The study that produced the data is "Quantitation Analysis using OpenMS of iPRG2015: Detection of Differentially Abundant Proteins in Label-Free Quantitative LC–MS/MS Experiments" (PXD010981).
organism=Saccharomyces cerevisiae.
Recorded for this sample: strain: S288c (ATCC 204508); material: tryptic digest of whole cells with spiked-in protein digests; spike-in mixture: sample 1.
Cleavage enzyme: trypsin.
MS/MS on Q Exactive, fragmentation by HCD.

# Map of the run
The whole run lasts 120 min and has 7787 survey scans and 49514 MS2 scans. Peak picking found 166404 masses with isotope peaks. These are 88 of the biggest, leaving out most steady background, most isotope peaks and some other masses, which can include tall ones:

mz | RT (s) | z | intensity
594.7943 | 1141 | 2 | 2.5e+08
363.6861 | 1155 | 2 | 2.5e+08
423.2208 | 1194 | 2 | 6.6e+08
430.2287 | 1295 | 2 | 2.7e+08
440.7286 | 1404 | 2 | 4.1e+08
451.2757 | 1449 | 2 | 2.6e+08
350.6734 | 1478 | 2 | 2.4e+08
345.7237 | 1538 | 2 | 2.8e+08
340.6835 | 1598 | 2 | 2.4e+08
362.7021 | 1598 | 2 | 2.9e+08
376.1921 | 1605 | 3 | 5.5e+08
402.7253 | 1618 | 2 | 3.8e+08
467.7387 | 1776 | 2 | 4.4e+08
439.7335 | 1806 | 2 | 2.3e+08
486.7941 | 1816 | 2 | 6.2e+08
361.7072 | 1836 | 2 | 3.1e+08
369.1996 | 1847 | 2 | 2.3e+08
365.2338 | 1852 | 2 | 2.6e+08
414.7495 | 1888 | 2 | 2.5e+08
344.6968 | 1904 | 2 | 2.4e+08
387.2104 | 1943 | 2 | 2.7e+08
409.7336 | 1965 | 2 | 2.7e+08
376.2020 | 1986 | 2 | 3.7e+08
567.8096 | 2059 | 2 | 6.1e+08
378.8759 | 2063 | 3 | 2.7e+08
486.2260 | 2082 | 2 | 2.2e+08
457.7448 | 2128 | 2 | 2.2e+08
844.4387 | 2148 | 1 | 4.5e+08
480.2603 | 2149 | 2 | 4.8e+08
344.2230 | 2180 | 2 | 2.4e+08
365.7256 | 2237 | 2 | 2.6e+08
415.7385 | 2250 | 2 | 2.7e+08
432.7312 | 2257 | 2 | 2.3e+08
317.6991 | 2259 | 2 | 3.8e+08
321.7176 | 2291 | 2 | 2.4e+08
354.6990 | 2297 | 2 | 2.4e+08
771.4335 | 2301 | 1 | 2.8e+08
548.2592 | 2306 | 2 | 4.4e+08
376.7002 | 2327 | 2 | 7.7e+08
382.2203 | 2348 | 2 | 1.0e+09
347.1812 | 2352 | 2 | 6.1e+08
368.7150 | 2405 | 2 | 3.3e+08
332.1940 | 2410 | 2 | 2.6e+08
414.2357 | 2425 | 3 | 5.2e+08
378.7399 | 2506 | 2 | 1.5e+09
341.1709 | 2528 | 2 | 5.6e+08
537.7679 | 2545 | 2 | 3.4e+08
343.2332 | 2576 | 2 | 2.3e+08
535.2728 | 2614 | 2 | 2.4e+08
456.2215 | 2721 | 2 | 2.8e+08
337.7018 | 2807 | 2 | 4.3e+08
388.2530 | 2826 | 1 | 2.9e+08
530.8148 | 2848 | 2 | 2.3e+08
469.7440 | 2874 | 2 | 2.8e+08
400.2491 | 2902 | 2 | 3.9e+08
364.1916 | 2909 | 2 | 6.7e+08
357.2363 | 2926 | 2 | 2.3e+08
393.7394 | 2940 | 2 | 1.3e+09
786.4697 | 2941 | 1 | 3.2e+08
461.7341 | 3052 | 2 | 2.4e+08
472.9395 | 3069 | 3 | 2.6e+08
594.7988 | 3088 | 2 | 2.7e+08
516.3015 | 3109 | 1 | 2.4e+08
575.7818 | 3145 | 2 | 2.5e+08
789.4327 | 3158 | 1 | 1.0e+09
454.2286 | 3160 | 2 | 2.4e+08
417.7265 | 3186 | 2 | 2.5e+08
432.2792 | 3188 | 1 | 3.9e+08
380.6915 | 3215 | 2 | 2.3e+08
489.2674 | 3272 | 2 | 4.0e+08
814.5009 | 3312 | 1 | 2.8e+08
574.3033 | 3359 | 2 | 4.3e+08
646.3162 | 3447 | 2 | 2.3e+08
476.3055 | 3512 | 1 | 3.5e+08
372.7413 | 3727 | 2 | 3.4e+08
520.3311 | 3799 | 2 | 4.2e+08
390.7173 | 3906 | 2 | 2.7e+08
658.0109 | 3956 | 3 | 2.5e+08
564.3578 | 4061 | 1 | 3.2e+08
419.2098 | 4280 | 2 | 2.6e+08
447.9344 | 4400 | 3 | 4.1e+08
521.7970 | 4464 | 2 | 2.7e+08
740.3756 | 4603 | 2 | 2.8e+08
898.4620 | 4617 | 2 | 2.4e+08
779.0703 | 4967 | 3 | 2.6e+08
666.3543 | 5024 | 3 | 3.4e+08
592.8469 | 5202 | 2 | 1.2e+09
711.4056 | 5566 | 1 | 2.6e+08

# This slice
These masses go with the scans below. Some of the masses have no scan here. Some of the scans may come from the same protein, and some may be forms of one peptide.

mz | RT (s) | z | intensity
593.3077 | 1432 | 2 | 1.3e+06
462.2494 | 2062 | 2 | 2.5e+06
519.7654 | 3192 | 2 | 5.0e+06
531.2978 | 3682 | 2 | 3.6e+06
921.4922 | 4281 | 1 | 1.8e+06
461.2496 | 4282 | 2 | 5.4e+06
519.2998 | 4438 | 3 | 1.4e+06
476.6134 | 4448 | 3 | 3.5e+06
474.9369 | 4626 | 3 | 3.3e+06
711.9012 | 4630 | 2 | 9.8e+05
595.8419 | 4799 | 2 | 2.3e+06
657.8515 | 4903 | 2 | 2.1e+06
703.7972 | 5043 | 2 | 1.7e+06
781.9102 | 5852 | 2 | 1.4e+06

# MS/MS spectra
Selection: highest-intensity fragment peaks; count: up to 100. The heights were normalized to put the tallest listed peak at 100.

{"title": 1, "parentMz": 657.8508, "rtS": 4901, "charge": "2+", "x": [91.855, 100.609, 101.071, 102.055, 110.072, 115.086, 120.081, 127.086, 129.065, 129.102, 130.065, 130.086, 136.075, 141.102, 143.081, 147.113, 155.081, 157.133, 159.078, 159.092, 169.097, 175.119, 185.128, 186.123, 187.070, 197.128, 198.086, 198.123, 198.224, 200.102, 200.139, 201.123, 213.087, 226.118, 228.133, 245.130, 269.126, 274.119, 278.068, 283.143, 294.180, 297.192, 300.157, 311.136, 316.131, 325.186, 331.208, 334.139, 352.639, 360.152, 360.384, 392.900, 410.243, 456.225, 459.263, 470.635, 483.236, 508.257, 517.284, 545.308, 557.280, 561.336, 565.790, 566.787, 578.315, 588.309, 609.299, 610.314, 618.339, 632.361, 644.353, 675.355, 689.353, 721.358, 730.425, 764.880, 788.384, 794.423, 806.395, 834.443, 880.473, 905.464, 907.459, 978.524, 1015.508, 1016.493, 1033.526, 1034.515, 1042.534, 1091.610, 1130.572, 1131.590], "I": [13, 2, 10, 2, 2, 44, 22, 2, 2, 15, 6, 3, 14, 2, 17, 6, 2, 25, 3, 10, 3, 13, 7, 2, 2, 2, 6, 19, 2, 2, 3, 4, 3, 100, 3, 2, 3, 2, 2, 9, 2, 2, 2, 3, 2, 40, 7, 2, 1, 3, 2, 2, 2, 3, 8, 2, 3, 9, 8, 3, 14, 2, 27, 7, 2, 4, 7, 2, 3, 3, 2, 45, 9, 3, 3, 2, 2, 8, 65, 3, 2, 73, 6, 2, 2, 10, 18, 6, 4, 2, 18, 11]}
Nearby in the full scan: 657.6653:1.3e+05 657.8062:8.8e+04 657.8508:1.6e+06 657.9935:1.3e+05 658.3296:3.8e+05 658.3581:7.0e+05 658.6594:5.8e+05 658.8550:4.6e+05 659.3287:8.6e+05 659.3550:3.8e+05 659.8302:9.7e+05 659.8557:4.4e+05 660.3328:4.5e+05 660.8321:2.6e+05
Peak annotations: y1 +R = 175.119, y3 +GV = 331.208, y4 +W = 517.284, y5 +T = 618.339, y6 +G = 675.355, y7 +M = 806.395, y8 +V = 905.464, y9 +Q = 1033.526, y10 +P = 1130.572, y10^2 = 565.790, b2 +AL = 185.128, b4 +PQ = 410.243, y7-18 = 788.384, y9-18 = 1015.508, y9-17 = 1016.493, y9-18^2 = 508.257, y10-17^2 = 557.280, a2 = 157.133, GT internal = 159.078, PQ-28 internal = 198.123, QV-28 internal = 200.139, PQ internal = 226.118, QV internal = 228.133, PQV internal = 325.186, PQVM internal = 456.225, imm Q = 101.071, imm W = 159.092
Assignment: ALPQVMGTWGVR [99%]
Likely co-fragmented peptide: DLQNHLLFETATEVANR (3+, m/z 657.67): y4 = 459.263, y5 = 588.309, y6 = 689.353, b6 = 721.358, b7 = 834.443

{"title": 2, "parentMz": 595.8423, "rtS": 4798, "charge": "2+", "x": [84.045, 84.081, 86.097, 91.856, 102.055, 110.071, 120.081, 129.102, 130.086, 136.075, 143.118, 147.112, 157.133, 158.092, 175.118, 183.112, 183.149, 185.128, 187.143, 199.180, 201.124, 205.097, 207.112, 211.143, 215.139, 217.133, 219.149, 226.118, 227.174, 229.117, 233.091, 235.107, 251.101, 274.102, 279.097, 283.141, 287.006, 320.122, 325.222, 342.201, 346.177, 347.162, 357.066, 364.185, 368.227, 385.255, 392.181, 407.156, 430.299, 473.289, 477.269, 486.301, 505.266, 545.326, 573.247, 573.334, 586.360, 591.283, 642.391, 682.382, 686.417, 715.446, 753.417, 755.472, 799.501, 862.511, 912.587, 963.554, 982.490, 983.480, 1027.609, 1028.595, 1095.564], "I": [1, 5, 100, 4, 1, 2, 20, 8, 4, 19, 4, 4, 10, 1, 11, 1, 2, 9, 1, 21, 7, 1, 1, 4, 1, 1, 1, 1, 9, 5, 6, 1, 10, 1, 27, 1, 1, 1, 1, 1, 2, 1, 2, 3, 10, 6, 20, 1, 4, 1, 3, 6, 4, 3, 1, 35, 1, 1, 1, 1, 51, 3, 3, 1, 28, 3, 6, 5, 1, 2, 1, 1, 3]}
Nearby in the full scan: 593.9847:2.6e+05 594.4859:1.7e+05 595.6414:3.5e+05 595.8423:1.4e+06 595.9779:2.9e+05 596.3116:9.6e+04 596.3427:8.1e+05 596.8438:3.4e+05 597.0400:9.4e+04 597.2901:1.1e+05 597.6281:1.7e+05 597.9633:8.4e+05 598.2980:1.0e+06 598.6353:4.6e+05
Peak annotations: y1 +R = 175.118, y3 +PL = 385.255, y4 +T = 486.301, y5 +S = 573.334, y6 +I = 686.417, y7 +I = 799.501, y8 +I = 912.587, y9 +D = 1027.609, b2 +YD = 279.097, b3 +I = 392.181, b4 +I = 505.266, y1-17 = 158.092, y3-17 = 368.227, a2 = 251.101, a3 = 364.185, a4 = 477.269, IS-18 internal = 183.112, PL-28 internal = 183.149, II-28 internal = 199.180, IS internal = 201.124, PL internal = 211.143, II internal = 227.174, DI internal = 229.117, DII internal = 342.201, imm L/I = 86.097, imm Y = 136.075
Assignment: YDIIISTPLR [99%]

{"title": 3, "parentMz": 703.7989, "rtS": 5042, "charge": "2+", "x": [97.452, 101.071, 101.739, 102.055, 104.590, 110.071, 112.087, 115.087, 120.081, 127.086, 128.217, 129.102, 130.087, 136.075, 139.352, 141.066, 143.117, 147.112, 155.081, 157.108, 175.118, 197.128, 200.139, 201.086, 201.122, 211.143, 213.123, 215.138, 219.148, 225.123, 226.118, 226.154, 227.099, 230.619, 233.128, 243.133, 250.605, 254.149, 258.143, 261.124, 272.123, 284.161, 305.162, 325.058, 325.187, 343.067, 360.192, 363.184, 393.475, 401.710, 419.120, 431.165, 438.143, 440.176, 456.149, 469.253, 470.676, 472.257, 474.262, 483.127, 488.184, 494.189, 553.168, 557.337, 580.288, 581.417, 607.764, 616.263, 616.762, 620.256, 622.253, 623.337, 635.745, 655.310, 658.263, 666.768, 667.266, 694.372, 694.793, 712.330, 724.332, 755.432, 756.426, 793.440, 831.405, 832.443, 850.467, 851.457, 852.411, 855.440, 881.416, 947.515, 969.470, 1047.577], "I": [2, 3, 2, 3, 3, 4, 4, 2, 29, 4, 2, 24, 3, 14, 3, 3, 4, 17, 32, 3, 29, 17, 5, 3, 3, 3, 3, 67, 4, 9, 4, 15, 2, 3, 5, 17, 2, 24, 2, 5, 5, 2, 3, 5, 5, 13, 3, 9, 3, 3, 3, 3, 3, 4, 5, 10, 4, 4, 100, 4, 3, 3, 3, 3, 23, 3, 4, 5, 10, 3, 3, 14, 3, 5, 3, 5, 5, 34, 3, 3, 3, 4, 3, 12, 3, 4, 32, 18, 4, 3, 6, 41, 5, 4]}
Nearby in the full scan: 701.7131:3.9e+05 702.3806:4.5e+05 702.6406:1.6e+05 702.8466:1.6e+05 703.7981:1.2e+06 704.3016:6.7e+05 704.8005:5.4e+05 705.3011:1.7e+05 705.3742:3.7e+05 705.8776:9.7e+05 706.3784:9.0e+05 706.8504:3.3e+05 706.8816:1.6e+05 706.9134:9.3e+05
Peak annotations: none
Assignment: not identified

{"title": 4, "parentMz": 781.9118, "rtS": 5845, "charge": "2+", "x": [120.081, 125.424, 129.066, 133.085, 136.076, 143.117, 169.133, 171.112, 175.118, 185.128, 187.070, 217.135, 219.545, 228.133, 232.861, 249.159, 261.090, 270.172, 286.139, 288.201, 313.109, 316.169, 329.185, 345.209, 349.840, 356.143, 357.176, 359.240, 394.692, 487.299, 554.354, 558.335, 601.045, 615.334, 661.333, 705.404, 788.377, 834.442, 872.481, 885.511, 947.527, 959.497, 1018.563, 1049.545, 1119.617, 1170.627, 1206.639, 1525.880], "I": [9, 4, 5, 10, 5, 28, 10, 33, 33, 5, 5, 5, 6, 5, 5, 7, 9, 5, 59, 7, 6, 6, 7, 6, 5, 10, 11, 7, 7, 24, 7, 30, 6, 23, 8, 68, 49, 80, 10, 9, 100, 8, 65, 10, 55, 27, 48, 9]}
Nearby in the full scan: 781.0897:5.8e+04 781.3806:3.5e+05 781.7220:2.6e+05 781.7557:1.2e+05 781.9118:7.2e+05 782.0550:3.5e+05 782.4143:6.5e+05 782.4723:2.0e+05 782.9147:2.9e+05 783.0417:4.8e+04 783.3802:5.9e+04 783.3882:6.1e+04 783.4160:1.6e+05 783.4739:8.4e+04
Peak annotations: y1 +R = 175.118, y2 +I = 288.201, y3 +A = 359.240, y4 +Q = 487.299, y5 +A = 558.335, y6 +F = 705.404, y7 +E = 834.442, y8 +L = 947.527, y9 +A = 1018.563, y10 +T = 1119.617, y11 +S = 1206.639, b2 +GL = 171.112, b3 +D = 286.139, b4 +A = 357.176, a2 = 143.117, AL internal = 185.128, DA internal = 187.070, imm F = 120.081
Assignment: GLDASTALEFAQAIR [99%]

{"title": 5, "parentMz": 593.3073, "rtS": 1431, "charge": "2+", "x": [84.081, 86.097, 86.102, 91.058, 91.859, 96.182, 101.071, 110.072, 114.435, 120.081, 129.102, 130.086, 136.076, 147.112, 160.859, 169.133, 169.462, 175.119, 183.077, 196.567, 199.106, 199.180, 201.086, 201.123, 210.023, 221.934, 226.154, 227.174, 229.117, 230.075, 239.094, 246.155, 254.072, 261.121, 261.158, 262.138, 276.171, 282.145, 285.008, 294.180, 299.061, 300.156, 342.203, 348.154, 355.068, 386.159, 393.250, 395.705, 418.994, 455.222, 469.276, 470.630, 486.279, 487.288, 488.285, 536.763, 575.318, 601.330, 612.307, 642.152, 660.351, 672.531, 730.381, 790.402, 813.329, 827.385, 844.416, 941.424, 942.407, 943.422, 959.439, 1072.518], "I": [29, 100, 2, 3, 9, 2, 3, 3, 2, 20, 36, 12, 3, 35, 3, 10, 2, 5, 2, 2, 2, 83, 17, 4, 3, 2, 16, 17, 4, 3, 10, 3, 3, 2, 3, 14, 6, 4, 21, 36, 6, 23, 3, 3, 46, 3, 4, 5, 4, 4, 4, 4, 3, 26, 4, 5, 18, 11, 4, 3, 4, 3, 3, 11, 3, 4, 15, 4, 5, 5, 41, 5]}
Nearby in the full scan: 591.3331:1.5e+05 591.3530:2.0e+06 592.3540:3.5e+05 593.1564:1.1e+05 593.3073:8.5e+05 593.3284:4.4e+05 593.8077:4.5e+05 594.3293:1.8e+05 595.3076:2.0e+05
Peak annotations: y1 +K = 147.112, y2 +D = 262.138, y4 +PK = 487.288, y5 +N = 601.330, y6 +E = 730.381, y7 +N = 844.416, y8 +D = 959.439, y9 +L = 1072.518, y9^2 = 536.763, b2 +LL = 227.174, b3 +D = 342.203, y1-18 = 129.102, y1-17 = 130.086, y4-18 = 469.276, y7-17 = 827.385, y8-18 = 941.424, y8-17 = 942.407, a2 = 199.180, LD-28 internal = 201.123, PK internal = 226.154, LD internal = 229.117, DN internal = 230.075, NPKD internal = 455.222, imm K-17 = 84.081, imm L/I = 86.097
Assignment: LLDNENPKDK [99%]

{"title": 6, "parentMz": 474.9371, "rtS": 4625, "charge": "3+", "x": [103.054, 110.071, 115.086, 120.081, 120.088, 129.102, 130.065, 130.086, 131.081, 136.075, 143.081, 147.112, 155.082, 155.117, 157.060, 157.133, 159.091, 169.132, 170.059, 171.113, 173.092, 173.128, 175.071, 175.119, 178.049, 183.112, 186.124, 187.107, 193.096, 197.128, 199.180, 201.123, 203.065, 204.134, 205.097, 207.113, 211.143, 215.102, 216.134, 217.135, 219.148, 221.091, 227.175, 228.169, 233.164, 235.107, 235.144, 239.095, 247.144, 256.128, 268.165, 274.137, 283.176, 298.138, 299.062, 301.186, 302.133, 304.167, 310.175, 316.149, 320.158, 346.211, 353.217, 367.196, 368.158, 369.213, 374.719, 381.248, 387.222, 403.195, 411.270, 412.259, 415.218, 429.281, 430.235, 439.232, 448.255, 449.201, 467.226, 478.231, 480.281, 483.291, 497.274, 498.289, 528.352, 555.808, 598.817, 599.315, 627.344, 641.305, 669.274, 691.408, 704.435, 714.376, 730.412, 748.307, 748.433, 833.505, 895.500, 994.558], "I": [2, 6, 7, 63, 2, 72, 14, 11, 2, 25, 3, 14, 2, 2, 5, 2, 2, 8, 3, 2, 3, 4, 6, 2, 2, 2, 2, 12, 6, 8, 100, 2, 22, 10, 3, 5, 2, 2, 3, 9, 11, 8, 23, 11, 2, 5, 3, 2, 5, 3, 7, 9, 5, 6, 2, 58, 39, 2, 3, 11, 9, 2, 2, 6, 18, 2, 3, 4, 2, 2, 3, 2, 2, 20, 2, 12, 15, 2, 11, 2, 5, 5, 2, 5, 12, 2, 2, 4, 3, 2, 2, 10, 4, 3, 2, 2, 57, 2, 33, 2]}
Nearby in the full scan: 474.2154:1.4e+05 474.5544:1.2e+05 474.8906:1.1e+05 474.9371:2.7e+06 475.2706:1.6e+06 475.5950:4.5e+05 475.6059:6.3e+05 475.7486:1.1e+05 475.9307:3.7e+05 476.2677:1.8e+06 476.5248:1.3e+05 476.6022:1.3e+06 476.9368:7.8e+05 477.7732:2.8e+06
Peak annotations: y1 +K = 147.112, y2 +G = 204.134, y3 +P = 301.186, y4 +K = 429.281, y5 +V = 528.352, y6 +Y = 691.408, y6^2 = 346.211, y7 +G = 748.433, y7^2 = 374.719, y8 +F = 895.500, y8^2 = 448.255, y11^2 +SDV = 598.817, b2 +LL = 227.175, y1-18 = 129.102, y1-17 = 130.086, y2-18 = 186.124, y2-17 = 187.107, y3-18 = 283.176, y4-18 = 411.270, y4-17 = 412.259, b7-18 = 714.376, a2 = 199.180, PG internal = 155.082, LS-28 internal = 173.128, SD-28 internal = 175.071, LS-18 internal = 183.112, GY-28 internal = 193.096, LS internal = 201.123, SD internal = 203.065, FG internal = 205.097, DV internal = 215.102, VF-28 internal = 219.148, GY internal = 221.091, VK internal = 228.169, VF internal = 247.144, LSD-18 internal = 298.138, SDV internal = 302.133, VFG internal = 304.167, LSD internal = 316.149, GYV internal = 320.158, FGY internal = 368.158, LSDV internal = 415.218, SDVF internal = 449.201, VFGY internal = 467.226, imm F = 120.081, imm Y = 136.075
Assignment: LLSDVFGYVKPGK [99%]

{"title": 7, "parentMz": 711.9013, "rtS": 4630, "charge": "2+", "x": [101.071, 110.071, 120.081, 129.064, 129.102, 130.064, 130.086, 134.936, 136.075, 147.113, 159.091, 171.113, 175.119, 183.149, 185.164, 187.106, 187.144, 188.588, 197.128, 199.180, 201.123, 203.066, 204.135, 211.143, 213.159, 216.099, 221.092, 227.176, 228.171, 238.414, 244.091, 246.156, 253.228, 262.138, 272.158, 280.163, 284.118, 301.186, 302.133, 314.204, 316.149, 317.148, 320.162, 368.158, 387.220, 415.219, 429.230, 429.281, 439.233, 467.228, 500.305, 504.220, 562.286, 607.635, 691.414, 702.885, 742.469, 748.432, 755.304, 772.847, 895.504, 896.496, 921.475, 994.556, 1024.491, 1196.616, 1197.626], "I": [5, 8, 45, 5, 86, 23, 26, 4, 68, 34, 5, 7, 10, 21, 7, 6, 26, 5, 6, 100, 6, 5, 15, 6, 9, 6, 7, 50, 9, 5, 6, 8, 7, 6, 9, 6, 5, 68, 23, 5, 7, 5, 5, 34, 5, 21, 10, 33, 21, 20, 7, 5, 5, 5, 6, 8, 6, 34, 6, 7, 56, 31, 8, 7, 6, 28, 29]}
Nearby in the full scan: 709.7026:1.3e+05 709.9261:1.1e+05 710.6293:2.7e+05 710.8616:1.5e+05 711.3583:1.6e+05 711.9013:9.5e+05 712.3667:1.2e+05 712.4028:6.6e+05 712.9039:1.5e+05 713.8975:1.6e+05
The same neutral mass as scan 6, in a different charge state and at about the same time. Recurring here: that scan's b2, y1, y2, y3, y4, y6, y7 and y8.
Peak annotations: y1 +K = 147.113, y2 +G = 204.135, y3 +P = 301.186, y4 +K = 429.281, y6 +YV = 691.414, y7 +G = 748.432, y8 +F = 895.504, y9 +V = 994.556, y11 +SD = 1196.616, b2 +LL = 227.176, b3 +S = 314.204, b4 +D = 429.230, y1-18 = 129.102, y1-17 = 130.086, y2-17 = 187.106, a2 = 199.180, prec-18^2 = 702.885, LS internal = 201.123, SD internal = 203.066, GY internal = 221.092, VK internal = 228.171, SDV internal = 302.133, LSD internal = 316.149, GYV internal = 320.162, FGY internal = 368.158, LSDV internal = 415.219, VFGY internal = 467.228, imm F = 120.081, imm Y = 136.075, y11 13C = 1197.626
Assignment: LLSDVFGYVKPGK [99%]

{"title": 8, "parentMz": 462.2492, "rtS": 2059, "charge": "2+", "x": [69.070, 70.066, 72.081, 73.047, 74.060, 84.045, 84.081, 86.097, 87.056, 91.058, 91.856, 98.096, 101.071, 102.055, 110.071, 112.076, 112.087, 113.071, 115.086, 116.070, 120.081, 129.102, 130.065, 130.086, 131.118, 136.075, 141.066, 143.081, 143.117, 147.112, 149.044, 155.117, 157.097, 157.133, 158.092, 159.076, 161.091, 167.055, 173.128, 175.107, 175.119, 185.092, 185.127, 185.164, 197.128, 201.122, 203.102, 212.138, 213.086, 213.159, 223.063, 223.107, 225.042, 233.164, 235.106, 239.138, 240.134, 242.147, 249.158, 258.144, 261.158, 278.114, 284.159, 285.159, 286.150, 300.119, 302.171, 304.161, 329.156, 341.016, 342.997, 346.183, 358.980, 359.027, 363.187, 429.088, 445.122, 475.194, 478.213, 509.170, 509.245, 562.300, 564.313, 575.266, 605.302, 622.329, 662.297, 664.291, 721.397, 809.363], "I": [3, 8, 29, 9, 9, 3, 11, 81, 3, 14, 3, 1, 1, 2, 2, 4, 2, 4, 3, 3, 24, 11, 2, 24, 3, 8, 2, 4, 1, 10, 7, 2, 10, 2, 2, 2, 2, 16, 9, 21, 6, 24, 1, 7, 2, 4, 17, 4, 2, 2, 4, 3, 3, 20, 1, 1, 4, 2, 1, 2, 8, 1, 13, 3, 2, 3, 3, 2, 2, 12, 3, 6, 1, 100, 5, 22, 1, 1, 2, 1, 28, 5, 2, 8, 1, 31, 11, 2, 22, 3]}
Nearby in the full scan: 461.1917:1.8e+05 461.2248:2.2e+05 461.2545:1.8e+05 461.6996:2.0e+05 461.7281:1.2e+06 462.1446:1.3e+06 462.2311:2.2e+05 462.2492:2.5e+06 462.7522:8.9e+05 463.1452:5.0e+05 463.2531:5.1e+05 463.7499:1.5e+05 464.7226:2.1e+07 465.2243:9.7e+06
Peak annotations: y1 +R = 175.119, y3 +NG = 346.183, y4 +Y = 509.245, y5 +L = 622.329, y6 +V = 721.397, b2 +TT = 203.102, b3 +V = 302.171, y1-17 = 158.092, y3-17 = 329.156, y5-17 = 605.302, b2-18 = 185.092, b3-18 = 284.159, a1 = 74.060, a2 = 175.107, imm V = 72.081, imm L/I = 86.097, imm N = 87.056, imm R-17 = 112.087, imm Y = 136.075
Assignment: TTVLYNGR [99%]

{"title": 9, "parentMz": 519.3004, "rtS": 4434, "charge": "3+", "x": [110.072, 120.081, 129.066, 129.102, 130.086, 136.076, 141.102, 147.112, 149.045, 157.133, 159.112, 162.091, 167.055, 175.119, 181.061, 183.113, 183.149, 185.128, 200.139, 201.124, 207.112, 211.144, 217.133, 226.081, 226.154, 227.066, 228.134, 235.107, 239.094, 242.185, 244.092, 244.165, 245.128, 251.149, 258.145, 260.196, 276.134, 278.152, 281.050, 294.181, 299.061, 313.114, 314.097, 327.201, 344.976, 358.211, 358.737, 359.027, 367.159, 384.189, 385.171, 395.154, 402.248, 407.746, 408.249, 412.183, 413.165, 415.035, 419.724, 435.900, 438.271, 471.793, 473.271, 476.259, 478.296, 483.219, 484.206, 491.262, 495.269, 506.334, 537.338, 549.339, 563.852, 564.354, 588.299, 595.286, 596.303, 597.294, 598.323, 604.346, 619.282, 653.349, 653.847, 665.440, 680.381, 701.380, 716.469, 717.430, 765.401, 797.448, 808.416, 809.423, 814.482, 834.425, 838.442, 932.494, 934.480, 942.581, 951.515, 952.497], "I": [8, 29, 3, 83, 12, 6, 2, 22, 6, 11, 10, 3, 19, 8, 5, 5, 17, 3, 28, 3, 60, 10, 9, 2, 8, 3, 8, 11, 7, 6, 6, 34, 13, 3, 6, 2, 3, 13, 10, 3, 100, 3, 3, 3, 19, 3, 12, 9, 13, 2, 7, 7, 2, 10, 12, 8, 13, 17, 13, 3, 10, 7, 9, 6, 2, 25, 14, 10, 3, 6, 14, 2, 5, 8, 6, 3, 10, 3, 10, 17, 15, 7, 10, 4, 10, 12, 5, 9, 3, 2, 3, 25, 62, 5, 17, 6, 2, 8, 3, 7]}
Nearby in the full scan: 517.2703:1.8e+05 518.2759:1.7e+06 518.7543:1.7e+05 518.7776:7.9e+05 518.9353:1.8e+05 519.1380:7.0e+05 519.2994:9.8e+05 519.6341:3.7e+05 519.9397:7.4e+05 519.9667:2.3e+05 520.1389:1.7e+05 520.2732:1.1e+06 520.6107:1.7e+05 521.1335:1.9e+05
Peak annotations: y1 +K = 147.112, y2 +M = 278.152, y4 +NV = 491.262, y5 +I = 604.346, y6 +I = 717.430, y7 +P = 814.482, y7^2 = 407.746, y8 +K = 942.581, y8^2 = 471.793, y10^2 +AI = 563.852, y12^3 +SV = 438.271, b2 +QD = 244.092, y1-18 = 129.102, y1-17 = 130.086, b2-18 = 226.081, b2-17 = 227.066, b3-18 = 313.114, b3-17 = 314.097, b4-18 = 412.183, b4-17 = 413.165, b5-18 = 483.219, b5-17 = 484.206, b6-18 = 596.303, SVA internal = 258.145, INV internal = 327.201, PIINV internal = 537.338
Assignment: QDSVAIKPIINVMK [99%]

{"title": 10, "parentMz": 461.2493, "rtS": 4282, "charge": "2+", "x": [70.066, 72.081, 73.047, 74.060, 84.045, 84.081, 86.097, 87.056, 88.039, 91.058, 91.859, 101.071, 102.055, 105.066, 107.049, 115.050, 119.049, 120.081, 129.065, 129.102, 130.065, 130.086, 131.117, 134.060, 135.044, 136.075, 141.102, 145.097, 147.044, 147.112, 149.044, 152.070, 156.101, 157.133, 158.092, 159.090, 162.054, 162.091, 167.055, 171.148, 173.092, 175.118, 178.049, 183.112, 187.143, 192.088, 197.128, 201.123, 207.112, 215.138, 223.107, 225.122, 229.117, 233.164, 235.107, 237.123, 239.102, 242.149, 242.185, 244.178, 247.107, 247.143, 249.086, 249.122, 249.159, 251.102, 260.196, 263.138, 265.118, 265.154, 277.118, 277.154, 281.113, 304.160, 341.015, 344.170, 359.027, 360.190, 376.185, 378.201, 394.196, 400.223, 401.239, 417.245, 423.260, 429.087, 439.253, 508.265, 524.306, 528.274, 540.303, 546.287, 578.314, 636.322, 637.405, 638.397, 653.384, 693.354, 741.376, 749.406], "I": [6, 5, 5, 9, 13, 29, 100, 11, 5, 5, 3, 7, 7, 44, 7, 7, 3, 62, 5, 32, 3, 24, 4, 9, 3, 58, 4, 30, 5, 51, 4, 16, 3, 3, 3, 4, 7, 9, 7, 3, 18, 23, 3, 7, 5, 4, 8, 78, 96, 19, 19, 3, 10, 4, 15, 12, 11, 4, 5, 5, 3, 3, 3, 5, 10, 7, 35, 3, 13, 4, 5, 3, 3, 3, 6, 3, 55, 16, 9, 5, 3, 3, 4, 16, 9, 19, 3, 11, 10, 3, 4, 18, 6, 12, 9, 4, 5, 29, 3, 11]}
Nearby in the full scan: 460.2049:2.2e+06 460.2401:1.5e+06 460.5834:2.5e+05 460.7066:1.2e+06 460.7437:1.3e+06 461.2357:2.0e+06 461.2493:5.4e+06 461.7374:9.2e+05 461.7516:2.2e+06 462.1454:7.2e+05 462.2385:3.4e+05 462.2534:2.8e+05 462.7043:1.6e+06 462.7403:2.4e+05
Peak annotations: y1 +R = 175.118, y3 +FW = 508.265, y4 +Q = 636.322, y5 +L = 749.406, b2 +TA = 173.092, y1-17 = 158.092, y2-17 = 344.170, a1 = 74.060, a2 = 145.097, imm Q-17 = 84.045, imm L/I = 86.097, imm Q = 101.071, imm F = 120.081, imm W = 159.090
Assignment: TALQFWR [95%]

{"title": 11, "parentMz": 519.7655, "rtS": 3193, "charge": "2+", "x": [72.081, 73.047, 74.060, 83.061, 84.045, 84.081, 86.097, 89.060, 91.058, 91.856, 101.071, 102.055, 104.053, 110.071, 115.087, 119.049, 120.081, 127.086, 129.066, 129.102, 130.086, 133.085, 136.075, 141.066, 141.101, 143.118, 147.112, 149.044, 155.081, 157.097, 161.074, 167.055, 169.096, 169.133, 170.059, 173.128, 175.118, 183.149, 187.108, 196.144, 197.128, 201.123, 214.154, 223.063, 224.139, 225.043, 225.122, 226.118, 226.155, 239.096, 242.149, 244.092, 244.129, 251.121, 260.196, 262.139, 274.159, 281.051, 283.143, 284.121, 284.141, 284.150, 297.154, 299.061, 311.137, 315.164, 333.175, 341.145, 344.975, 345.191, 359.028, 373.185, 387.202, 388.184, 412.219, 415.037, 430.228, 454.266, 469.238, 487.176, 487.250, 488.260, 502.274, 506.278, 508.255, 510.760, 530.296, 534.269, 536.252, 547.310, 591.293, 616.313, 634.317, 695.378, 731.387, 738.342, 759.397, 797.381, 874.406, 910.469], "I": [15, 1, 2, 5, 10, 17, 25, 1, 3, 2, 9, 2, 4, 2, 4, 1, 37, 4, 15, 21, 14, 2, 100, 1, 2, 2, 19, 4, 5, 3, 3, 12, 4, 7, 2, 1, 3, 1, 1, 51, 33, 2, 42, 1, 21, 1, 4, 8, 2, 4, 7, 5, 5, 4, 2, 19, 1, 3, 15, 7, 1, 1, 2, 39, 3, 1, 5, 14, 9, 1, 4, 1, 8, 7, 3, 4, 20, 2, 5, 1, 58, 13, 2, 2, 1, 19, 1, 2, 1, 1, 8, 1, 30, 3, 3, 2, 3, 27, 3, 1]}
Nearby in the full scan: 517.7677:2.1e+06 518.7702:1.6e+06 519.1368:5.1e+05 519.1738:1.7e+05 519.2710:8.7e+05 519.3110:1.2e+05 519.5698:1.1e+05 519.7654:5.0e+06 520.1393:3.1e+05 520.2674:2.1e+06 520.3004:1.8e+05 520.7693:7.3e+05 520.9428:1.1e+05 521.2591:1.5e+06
Peak annotations: y1 +K = 147.112, y2 +D = 262.139, y3 +A = 333.175, y4 +P = 430.228, y5 +G = 487.250, y5^2 = 244.129, y6 +F = 634.317, y7 +Y = 797.381, y8 +I = 910.469, b2 +QI = 242.149, y1-18 = 129.102, y1-17 = 130.086, y3-18 = 315.164, y4-18 = 412.219, y5-18 = 469.238, y6-18 = 616.313, b2-18 = 224.139, b2-17 = 225.122, b3-18 = 387.202, b3-17 = 388.184, b4-18 = 534.269, b5-18 = 591.293, b8-18 = 874.406, a1 = 101.071, a2 = 214.154, prec-18^2 = 510.760, GP-28 internal = 127.086, PA-28 internal = 141.101, GP internal = 155.081, PA internal = 169.096, GPA internal = 226.118, YF-28 internal = 283.143, PAD internal = 284.121, YF internal = 311.137, GPAD internal = 341.145, FGPA internal = 373.185, imm Q-17 = 84.045, imm K-17 = 84.081, imm L/I = 86.097, imm F = 120.081, imm Y = 136.075
Assignment: QIYFGPADK [99%]

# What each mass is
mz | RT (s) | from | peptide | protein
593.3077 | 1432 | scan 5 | LLDNENPKDK | SKI8
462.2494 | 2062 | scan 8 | TTVLYNGR | PDR12
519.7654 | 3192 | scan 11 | QIYFGPADK | PDR12
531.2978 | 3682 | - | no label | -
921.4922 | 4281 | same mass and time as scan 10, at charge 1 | TALQFWR | PDR12
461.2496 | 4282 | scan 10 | TALQFWR | PDR12
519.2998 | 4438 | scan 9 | QDSVAIKPIINVMK | ROK1
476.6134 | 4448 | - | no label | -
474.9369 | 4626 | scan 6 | LLSDVFGYVKPGK | PDR12
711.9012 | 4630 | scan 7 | LLSDVFGYVKPGK | PDR12
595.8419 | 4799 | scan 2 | YDIIISTPLR | ROK1
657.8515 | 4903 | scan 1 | ALPQVMGTWGVR | TAF9
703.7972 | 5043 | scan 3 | no label | -
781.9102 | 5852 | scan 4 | GLDASTALEFAQAIR | PDR12

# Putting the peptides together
- Scans 2 and 9: 2 peptides of ATP-dependent RNA helicase ROK1 (ROK1, P45818). These scans cover residues 250-259 and 479-492 of its 564 residues.
- Scans 4, 6, 7, 8, 10 and 11: 5 peptides of ATP-dependent permease PDR12 (PDR12, Q02785). These scans cover residues 325-339, 367-383, 860-872 and 1168-1174 of its 1511 residues.